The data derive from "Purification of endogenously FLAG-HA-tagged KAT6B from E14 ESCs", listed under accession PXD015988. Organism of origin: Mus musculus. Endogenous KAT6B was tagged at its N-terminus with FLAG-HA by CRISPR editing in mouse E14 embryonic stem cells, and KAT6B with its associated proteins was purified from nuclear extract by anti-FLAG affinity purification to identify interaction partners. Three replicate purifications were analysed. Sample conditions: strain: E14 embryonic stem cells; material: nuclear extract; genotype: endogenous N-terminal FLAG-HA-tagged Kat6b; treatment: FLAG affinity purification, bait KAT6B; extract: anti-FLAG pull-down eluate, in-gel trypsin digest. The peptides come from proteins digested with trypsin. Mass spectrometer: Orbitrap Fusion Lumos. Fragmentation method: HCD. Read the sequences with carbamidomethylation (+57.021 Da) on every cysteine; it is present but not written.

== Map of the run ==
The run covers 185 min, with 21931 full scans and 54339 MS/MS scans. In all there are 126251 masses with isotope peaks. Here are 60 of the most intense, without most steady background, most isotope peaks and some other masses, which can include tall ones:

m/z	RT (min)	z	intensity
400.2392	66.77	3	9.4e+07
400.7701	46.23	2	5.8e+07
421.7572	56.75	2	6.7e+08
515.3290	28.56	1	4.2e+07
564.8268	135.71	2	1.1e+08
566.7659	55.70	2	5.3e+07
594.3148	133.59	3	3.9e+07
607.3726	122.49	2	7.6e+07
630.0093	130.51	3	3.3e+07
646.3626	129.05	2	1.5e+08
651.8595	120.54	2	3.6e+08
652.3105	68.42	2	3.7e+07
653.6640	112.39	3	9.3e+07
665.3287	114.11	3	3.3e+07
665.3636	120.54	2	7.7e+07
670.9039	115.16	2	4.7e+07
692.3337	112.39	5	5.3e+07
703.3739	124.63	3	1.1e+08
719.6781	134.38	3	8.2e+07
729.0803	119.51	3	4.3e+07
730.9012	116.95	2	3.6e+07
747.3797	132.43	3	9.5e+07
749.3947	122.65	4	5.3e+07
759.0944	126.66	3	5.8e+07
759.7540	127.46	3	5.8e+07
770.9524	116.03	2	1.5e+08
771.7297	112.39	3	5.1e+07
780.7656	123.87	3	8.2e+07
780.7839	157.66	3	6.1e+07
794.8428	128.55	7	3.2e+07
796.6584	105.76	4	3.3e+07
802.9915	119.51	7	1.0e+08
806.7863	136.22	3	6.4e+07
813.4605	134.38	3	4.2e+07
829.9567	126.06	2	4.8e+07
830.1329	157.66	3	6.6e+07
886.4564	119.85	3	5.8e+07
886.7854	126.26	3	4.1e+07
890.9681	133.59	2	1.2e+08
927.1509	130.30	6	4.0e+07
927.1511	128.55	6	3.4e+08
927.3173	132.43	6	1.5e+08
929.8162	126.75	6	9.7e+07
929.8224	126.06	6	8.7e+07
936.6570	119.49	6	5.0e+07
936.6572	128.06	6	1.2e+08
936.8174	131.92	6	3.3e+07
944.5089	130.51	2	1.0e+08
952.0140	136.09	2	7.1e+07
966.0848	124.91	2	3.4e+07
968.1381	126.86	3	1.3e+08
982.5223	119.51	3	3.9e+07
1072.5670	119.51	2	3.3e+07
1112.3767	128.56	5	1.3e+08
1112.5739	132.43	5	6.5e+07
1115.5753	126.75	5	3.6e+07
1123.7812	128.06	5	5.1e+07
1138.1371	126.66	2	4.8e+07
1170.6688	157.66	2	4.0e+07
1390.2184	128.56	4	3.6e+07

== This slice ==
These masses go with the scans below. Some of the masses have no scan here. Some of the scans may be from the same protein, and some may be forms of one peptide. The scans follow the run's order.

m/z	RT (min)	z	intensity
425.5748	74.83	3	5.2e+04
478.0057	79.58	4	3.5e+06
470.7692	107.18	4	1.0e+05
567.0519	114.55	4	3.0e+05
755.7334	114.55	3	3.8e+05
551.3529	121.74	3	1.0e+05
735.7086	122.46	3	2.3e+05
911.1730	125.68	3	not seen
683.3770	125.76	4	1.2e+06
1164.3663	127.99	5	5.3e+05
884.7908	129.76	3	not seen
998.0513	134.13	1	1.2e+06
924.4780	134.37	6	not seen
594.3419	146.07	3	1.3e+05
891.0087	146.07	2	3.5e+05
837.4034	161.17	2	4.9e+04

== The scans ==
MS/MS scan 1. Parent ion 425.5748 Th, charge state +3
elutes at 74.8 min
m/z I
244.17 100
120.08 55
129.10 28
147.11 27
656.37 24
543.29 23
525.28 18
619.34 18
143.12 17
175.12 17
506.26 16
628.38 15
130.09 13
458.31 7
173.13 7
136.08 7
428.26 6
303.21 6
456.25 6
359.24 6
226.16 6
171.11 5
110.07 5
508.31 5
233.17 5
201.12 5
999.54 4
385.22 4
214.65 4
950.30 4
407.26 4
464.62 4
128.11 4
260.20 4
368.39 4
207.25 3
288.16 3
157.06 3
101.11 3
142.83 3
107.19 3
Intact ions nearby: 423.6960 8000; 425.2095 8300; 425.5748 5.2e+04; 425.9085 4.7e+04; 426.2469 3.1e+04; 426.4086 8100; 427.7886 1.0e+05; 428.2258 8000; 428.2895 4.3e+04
Likeliest peptide: REVASLLFDPK
Chance of being right: 99%
Could also be: nothing close
From: HEAT repeat-containing protein 1 (Heatr1, G3X9B1)
Ions assigned:
* 147.11 = y1 +K
* 244.17 = y2 +P
* 506.26 = y4 +FD
* 619.34 = y5 +L
* 385.22 = b3 +REV
* 456.25 = b4 +A
* 543.29 = b5 +S
* 656.37 = b6 +L
* 129.10 = y1-H2O
* 130.09 = y1-NH3
* 226.16 = y2-H2O
* 525.28 = b5-H2O
* 428.26 = a4
* 628.38 = a6
* 143.12 = internal VA-CO
* 171.11 = internal VA
* 173.13 = internal SL-CO
* 201.12 = internal SL
* 101.11 = Imm-K
* 120.08 = Imm-F

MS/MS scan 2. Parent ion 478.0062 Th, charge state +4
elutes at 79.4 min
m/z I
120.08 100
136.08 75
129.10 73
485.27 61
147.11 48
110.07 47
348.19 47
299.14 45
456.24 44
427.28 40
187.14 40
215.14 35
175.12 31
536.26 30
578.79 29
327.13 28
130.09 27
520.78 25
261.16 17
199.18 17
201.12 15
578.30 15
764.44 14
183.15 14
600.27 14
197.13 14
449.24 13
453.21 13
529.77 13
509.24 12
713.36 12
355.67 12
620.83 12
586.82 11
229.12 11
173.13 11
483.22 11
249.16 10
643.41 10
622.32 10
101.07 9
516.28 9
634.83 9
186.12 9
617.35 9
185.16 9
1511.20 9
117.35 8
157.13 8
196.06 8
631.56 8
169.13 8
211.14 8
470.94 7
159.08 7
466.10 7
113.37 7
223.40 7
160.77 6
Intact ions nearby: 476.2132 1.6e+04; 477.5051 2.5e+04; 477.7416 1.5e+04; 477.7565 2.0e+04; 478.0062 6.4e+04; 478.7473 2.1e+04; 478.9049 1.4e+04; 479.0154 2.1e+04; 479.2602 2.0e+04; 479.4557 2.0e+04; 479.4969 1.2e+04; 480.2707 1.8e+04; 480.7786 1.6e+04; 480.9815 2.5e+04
Likeliest peptide: KQELFHQFISLSTSGGK selected as M+2
Chance of being right: 90%
Could also be: YYVTIIDAPGHRDFIK selected as M+1 [5%]
The evidence is split between these peptides.
From: HEAT repeat-containing protein 1 (Heatr1, G3X9B1)
Ions assigned (first sequence):
* 147.11 = y1 +K
* 261.16 = y3 +GG
* 348.19 = y4 +S
* 449.24 = y5 +T
* 536.26 = y6 +S
* 456.24 = b7(2+)
* 529.77 = b8(2+) +F
* 129.10 = y1-H2O
* 130.09 = y1-NH3
* 186.12 = y2-H2O
* 622.32 = y12-H2O(2+)
* 120.08 = b2-H2O(2+)
* 620.83 = b10-H2O(2+)
* 101.07 = Imm-Q
* 110.07 = Imm-H

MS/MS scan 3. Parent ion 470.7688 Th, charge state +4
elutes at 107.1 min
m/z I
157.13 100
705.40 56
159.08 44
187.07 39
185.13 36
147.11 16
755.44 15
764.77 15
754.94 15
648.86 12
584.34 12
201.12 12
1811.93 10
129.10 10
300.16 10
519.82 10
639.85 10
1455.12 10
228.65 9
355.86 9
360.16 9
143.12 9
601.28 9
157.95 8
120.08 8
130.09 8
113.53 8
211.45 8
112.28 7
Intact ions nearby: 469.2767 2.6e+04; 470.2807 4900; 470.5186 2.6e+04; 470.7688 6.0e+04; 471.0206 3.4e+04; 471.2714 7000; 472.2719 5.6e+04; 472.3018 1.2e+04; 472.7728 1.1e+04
Likeliest peptide: ALDAVLEEHLKEITGLK selected as M+1
Chance of being right: 99%
Could also be: nothing close
From: HEAT repeat-containing protein 1 (Heatr1, G3X9B1)
Ions assigned:
* 147.11 = y1 +K
* 519.82 = y9(2+)
* 584.34 = y10(2+) +E
* 648.86 = y11(2+) +E
* 705.40 = y12(2+) +L
* 754.94 = y13(2+) +V
* 185.13 = b2 +AL
* 300.16 = b3 +D
* 129.10 = y1-H2O
* 130.09 = y1-NH3
* 201.12 = y4-NH3(2+)
* 639.85 = y11-H2O(2+)
* 157.13 = a2
* 159.08 = internal TG
* 187.07 = internal DA
* 755.44 = y13(2+) iso1

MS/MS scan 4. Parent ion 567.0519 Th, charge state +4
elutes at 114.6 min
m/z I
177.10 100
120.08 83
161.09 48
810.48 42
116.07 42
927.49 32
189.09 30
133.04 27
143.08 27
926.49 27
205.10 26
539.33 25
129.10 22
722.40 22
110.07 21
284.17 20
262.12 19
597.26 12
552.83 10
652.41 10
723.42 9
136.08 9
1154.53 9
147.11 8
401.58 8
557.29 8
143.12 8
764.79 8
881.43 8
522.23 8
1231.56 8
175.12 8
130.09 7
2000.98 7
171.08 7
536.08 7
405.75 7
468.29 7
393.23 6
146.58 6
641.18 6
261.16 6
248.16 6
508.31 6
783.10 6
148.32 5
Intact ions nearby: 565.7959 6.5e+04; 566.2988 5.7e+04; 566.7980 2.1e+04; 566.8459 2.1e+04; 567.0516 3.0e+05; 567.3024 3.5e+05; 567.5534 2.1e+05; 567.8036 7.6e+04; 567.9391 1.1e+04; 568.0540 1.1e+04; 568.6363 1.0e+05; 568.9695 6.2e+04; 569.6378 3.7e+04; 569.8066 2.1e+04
Likeliest peptide: STSELVHSEVCLLSALAALHK
Chance of being right: 90%
Could also be: nothing close
From: HEAT repeat-containing protein 1 (Heatr1, G3X9B1)
Ions assigned:
* 147.11 = y1 +K
* 284.17 = y2 +H
* 468.29 = y4 +AL
* 539.33 = y5 +A
* 652.41 = y6 +L
* 810.48 = y8 +SA
* 405.75 = y8(2+)
* 189.09 = b2 +ST
* 129.10 = y1-H2O
* 130.09 = y1-NH3
* 171.08 = b2-H2O
* 161.09 = a2
* 110.07 = Imm-H
* 133.04 = Imm-C(cam)

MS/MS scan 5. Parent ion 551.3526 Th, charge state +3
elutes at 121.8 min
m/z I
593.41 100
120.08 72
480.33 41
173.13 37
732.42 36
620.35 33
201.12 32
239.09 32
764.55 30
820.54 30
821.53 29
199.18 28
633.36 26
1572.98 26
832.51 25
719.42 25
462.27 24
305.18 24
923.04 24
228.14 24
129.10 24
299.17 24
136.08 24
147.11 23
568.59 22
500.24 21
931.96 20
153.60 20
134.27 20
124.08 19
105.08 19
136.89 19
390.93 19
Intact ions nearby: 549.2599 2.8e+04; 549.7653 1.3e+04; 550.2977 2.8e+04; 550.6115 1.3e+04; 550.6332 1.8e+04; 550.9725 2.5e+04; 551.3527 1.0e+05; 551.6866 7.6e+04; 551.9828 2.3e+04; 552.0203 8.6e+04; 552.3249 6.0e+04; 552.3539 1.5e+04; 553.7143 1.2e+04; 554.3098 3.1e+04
Likeliest peptide: RLPILVQLVTTLSAK
Chance of being right: 99%
Could also be: nothing close
From: HEAT repeat-containing protein 1 (Heatr1, G3X9B1)
Ions assigned:
* 147.11 = y1 +K
* 305.18 = y3 +SA
* 620.35 = y6 +TTL
* 719.42 = y7 +V
* 832.51 = y8 +L
* 480.33 = b4
* 593.41 = b5 +L
* 820.54 = b7 +VQ
* 129.10 = y1-H2O
* 201.12 = y2-NH3

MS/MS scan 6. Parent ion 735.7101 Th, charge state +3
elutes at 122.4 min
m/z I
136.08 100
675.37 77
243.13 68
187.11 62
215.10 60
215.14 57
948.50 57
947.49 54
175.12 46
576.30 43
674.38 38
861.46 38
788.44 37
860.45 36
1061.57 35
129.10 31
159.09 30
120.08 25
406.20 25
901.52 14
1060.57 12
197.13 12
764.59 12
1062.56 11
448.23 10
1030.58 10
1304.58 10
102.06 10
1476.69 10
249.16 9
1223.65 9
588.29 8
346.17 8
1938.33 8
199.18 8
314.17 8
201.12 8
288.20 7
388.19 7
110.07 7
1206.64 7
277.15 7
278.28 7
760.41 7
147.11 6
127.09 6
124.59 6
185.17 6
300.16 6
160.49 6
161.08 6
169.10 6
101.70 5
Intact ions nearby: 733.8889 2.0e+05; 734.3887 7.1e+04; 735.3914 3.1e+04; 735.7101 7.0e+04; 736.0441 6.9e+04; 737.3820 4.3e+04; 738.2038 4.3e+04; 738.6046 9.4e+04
Likeliest peptide: DVVDEEKFNVELIVQCIR
Chance of being right: 99%
Could also be: nothing close
From: HEAT repeat-containing protein 1 (Heatr1, G3X9B1)
Ions assigned:
* 175.12 = y1 +R
* 288.20 = y2 +I
* 448.23 = y3 +C
* 576.30 = y4 +Q
* 675.37 = y5 +V
* 788.44 = y6 +I
* 901.52 = y7 +L
* 1030.58 = y8 +E
* 215.10 = b2 +DV
* 314.17 = b3 +V
* 588.29 = b10(2+)
* 1304.58 = b11 +E
* 187.11 = a2
* 102.06 = Imm-E
* 120.08 = Imm-F

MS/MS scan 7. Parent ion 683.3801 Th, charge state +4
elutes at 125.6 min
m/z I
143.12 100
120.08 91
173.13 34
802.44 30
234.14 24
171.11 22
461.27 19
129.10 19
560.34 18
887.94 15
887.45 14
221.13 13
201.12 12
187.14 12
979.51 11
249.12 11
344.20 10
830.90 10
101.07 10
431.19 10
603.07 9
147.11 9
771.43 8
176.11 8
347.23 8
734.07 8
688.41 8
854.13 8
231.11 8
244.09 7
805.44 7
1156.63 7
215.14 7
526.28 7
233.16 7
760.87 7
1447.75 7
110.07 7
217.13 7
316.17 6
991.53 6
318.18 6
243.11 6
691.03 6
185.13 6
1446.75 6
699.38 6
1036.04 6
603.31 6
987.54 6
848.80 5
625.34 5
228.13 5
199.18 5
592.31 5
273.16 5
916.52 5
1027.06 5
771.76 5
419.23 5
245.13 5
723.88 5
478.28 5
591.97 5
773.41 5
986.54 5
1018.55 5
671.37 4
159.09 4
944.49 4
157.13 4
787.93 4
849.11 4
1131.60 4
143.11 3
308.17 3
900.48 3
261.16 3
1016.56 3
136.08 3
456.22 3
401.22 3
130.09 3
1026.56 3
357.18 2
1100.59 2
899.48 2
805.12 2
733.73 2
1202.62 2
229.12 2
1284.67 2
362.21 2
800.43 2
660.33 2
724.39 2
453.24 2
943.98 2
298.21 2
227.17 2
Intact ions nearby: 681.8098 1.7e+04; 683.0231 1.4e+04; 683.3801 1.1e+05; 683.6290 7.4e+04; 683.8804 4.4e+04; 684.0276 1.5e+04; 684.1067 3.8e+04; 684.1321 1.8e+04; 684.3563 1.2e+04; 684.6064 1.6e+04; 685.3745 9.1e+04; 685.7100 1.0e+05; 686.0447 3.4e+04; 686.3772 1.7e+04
Likeliest peptide: GLFTLFAGHLVKPFADTLNQVNISK
Chance of being right: 99%
Could also be: nothing close
From: HEAT repeat-containing protein 1 (Heatr1, G3X9B1)
Ions assigned:
* 147.11 = y1 +K
* 234.14 = y2 +S
* 347.23 = y3 +I
* 461.27 = y4 +N
* 560.34 = y5 +V
* 688.41 = y6 +Q
* 802.44 = y7 +N
* 1016.56 = y9 +TL
* 1131.60 = y10 +D
* 1202.62 = y11 +A
* 1446.75 = y13 +PF
* 723.88 = y13(2+)
* 787.93 = y14(2+) +K
* 1026.56 = y19(2+)
* 733.73 = y20(3+) +F
* 771.43 = y21(3+) +L
* 805.12 = y22(3+) +T
* 854.13 = y23(3+) +F
* 171.11 = b2 +GL
* 318.18 = b3 +F
* 419.23 = b4 +T
* 944.49 = b9
* 1156.63 = b11 +LV
* 724.39 = b20(3+)
* 129.10 = y1-H2O
* 130.09 = y1-NH3
* 671.37 = y6-NH3
* 401.22 = b4-H2O
* 899.48 = b17-H2O(2+)
* 143.12 = a2
* 173.13 = internal IS-CO
* 187.14 = internal TL-CO
* 201.12 = internal IS
* 215.14 = internal TL
* 217.13 = internal PF-CO
* 221.13 = internal FT-CO
* 228.13 = internal LN
* 231.11 = internal FT-H2O
* 233.16 = internal LF-CO
* 243.11 = internal NQ
* 245.13 = internal PF
* 249.12 = internal FT
* 261.16 = internal LF
* 308.17 = internal GHL
* 316.17 = internal PFA
* 344.20 = internal LFT-H2O
* 362.21 = internal LFT
* 431.19 = internal PFAD
* 456.22 = internal NQVN
* 101.07 = Imm-Q
* 110.07 = Imm-H
* 120.08 = Imm-F
* 1027.06 = y19(2+) iso1
* 1447.75 = y13 iso1

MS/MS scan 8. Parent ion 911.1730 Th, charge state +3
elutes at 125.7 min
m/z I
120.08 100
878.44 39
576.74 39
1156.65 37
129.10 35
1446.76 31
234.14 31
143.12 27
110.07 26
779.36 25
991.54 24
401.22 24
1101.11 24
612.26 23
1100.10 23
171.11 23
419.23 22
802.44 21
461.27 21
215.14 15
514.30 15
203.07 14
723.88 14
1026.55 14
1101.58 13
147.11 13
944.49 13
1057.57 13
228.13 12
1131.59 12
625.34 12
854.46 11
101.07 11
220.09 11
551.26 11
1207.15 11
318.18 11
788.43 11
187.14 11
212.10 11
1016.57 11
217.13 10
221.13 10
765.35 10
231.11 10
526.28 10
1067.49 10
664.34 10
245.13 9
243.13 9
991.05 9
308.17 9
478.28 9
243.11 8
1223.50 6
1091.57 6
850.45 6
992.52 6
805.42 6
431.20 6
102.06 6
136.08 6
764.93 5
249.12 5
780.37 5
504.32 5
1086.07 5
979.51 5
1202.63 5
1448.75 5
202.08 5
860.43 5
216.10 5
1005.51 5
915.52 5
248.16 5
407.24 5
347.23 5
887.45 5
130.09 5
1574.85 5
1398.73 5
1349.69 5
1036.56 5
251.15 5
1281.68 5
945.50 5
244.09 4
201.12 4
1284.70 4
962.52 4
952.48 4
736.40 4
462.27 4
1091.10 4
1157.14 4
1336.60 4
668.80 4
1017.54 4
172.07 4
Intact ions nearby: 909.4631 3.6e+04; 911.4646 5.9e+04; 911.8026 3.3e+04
Likeliest peptide: GLFTLFAGHLVKPFADTLNQVNISK selected as M+1
Chance of being right: 99%
Could also be: nothing close
From: HEAT repeat-containing protein 1 (Heatr1, G3X9B1)
Ions assigned:
* 147.11 = y1 +K
* 234.14 = y2 +S
* 347.23 = y3 +I
* 461.27 = y4 +N
* 802.44 = y7 +NQV
* 915.52 = y8 +L
* 1016.57 = y9 +T
* 1131.59 = y10 +D
* 1202.63 = y11 +A
* 1349.69 = y12 +F
* 1446.76 = y13 +P
* 723.88 = y13(2+)
* 1574.85 = y14 +K
* 962.52 = y17(2+) +HLV
* 991.05 = y18(2+) +G
* 1026.55 = y19(2+) +A
* 1100.10 = y20(2+) +F
* 1207.15 = y22(2+) +TL
* 171.11 = b2 +GL
* 318.18 = b3 +F
* 419.23 = b4 +T
* 944.49 = b9
* 1057.57 = b10 +L
* 1156.65 = b11 +V
* 764.93 = b14(2+) +KPF
* 1086.07 = b20(2+)
* 129.10 = y1-H2O
* 130.09 = y1-NH3
* 1017.54 = y19-H2O(2+)
* 1091.10 = y20-H2O(2+)
* 1091.57 = y20-NH3(2+)
* 401.22 = b4-H2O
* 514.30 = b5-H2O
* 143.12 = a2
* 187.14 = internal TL-CO
* 201.12 = internal IS
* 215.14 = internal TL
* 217.13 = internal PF-CO
* 221.13 = internal FT-CO
* 228.13 = internal LN
* 231.11 = internal FT-H2O
* 243.11 = internal NQ
* 245.13 = internal PF
* 249.12 = internal FT
* 251.15 = internal HL
* 308.17 = internal GHL
* 407.24 = internal GHLV
* 101.07 = Imm-Q
* 110.07 = Imm-H
* 120.08 = Imm-F
* 991.54 = y18(2+) iso1

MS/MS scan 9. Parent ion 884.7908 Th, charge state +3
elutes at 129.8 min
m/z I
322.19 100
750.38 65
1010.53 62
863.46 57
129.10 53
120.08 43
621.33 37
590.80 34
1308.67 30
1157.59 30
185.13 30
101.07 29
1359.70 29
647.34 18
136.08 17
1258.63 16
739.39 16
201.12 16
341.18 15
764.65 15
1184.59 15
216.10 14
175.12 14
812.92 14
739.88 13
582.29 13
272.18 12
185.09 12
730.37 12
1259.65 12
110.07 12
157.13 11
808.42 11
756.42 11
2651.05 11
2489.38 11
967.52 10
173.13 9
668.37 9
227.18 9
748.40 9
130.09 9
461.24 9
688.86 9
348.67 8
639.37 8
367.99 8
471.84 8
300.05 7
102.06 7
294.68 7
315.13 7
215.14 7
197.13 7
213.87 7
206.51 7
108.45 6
Likeliest peptide: KEELLSHQSQLTTFFLEALDFR
Chance of being right: 90%
Could also be: nothing close
From: HEAT repeat-containing protein 1 (Heatr1, G3X9B1)
Ions assigned:
* 175.12 = y1 +R
* 322.19 = y2 +F
* 621.33 = y5 +ALD
* 750.38 = y6 +E
* 863.46 = y7 +L
* 1010.53 = y8 +F
* 1157.59 = y9 +F
* 1258.63 = y10 +T
* 1359.70 = y11 +T
* 590.80 = b10(2+)
* 647.34 = b11(2+) +L
* 748.40 = b13(2+) +TT
* 185.09 = b3-H2O(2+)
* 582.29 = b10-NH3(2+)
* 688.86 = b12-H2O(2+)
* 739.39 = b13-H2O(2+)
* 739.88 = b13-NH3(2+)
* 812.92 = b14-H2O(2+)
* 157.13 = internal AL-CO
* 173.13 = internal LS-CO
* 185.13 = internal AL
* 197.13 = internal LT-H2O
* 201.12 = internal LS
* 215.14 = internal LT
* 216.10 = internal QS
* 227.18 = internal LL
* 461.24 = internal FLEA
* 101.07 = Imm-Q
* 102.06 = Imm-E
* 110.07 = Imm-H
* 120.08 = Imm-F

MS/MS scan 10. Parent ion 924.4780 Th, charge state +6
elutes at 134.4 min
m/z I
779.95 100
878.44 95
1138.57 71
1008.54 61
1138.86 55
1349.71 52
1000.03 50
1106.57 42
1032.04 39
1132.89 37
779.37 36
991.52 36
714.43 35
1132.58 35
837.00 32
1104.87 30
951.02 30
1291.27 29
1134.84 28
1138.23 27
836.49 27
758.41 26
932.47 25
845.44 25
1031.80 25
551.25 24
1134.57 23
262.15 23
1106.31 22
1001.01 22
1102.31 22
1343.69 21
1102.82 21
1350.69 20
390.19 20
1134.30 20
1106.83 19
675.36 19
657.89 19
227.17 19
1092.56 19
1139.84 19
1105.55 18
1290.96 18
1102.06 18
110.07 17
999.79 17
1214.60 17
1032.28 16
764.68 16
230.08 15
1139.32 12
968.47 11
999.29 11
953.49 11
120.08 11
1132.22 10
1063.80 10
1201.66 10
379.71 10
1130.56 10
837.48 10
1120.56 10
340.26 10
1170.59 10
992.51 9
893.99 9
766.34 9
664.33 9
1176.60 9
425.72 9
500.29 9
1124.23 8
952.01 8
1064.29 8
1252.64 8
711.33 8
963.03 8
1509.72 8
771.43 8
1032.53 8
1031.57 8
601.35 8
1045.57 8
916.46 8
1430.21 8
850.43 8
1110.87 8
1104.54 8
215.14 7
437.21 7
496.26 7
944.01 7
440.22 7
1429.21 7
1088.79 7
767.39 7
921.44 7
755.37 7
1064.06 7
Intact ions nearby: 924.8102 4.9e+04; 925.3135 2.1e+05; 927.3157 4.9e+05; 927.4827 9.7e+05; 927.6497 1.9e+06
Likeliest peptide: unknown

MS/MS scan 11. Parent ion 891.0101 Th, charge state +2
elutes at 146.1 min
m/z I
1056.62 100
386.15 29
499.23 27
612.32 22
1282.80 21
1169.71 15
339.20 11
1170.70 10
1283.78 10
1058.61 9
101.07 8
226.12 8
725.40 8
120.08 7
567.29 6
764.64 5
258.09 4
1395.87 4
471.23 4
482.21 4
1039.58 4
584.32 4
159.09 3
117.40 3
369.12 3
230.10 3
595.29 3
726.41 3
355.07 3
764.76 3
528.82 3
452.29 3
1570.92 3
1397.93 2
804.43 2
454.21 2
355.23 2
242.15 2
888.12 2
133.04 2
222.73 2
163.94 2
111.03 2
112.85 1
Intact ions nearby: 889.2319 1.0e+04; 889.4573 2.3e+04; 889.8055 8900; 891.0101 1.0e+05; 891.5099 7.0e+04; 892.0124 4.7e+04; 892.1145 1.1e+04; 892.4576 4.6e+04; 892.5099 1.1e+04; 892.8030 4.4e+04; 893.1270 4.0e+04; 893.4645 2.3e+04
Likeliest peptide: CPQILIPPLFNLLSR
Chance of being right: 90%
Could also be: nothing close
From: HEAT repeat-containing protein 1 (Heatr1, G3X9B1)
Ions assigned:
* 1056.62 = y9
* 528.82 = y9(2+)
* 1169.71 = y10 +I
* 1282.80 = y11 +L
* 1395.87 = y12 +I
* 258.09 = b2 +CP
* 386.15 = b3 +Q
* 499.23 = b4 +I
* 612.32 = b5 +L
* 725.40 = b6 +I
* 1039.58 = y9-NH3
* 369.12 = b3-NH3
* 482.21 = b4-NH3
* 595.29 = b5-NH3
* 804.43 = b7-H2O
* 133.04 = a1
* 230.10 = a2
* 584.32 = a5
* 226.12 = internal PQ
* 242.15 = internal QI
* 339.20 = internal PQI
* 355.23 = internal QIL
* 452.29 = internal PQIL
* 101.07 = Imm-Q
* 120.08 = Imm-F

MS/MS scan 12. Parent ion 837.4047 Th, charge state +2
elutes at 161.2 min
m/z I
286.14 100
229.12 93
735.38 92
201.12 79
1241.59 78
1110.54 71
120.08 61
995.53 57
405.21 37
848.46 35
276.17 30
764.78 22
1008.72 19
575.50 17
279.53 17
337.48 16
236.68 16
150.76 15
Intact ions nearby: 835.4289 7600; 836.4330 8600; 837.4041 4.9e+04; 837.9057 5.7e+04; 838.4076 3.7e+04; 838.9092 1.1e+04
Likeliest peptide: DLGFMDFICSLVTR
Chance of being right: 99%
Could also be: nothing close
From: HEAT repeat-containing protein 1 (Heatr1, G3X9B1)
Ions assigned:
* 276.17 = y2 +TR
* 735.38 = y6
* 848.46 = y7 +I
* 995.53 = y8 +F
* 1110.54 = y9 +D
* 1241.59 = y10 +M
* 229.12 = b2 +DL
* 286.14 = b3 +G
* 201.12 = a2
* 120.08 = Imm-F

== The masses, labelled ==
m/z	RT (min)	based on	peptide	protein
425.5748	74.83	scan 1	REVASLLFDPK	Heatr1
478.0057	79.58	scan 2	KQELFHQFISLSTSGGK selected as M+2	Heatr1
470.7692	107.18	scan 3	ALDAVLEEHLKEITGLK selected as M+1	Heatr1
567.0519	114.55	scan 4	STSELVHSEVCLLSALAALHK	Heatr1
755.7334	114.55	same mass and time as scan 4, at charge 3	STSELVHSEVCLLSALAALHK	Heatr1
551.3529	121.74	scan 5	RLPILVQLVTTLSAK	Heatr1
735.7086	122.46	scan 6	DVVDEEKFNVELIVQCIR	Heatr1
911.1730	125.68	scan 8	GLFTLFAGHLVKPFADTLNQVNISK selected as M+1	Heatr1
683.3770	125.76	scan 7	GLFTLFAGHLVKPFADTLNQVNISK	Heatr1
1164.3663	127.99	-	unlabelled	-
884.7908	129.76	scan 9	KEELLSHQSQLTTFFLEALDFR	Heatr1
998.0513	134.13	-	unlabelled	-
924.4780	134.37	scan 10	unlabelled	-
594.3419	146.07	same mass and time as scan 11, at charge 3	CPQILIPPLFNLLSR	Heatr1
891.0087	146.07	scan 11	CPQILIPPLFNLLSR	Heatr1
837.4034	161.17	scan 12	DLGFMDFICSLVTR	Heatr1

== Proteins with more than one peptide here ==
- Scans 1, 2, 3, 4, 5, 6, 7, 8, 9, 11 and 12: 10 peptides of HEAT repeat-containing protein 1 (Heatr1, G3X9B1). These scans cover residues 24-34, 185-198, 439-472, 1222-1236, 1276-1293, 1395-1409, 1745-1765, 1856-1877 and 1948-1972 of its 2143 residues.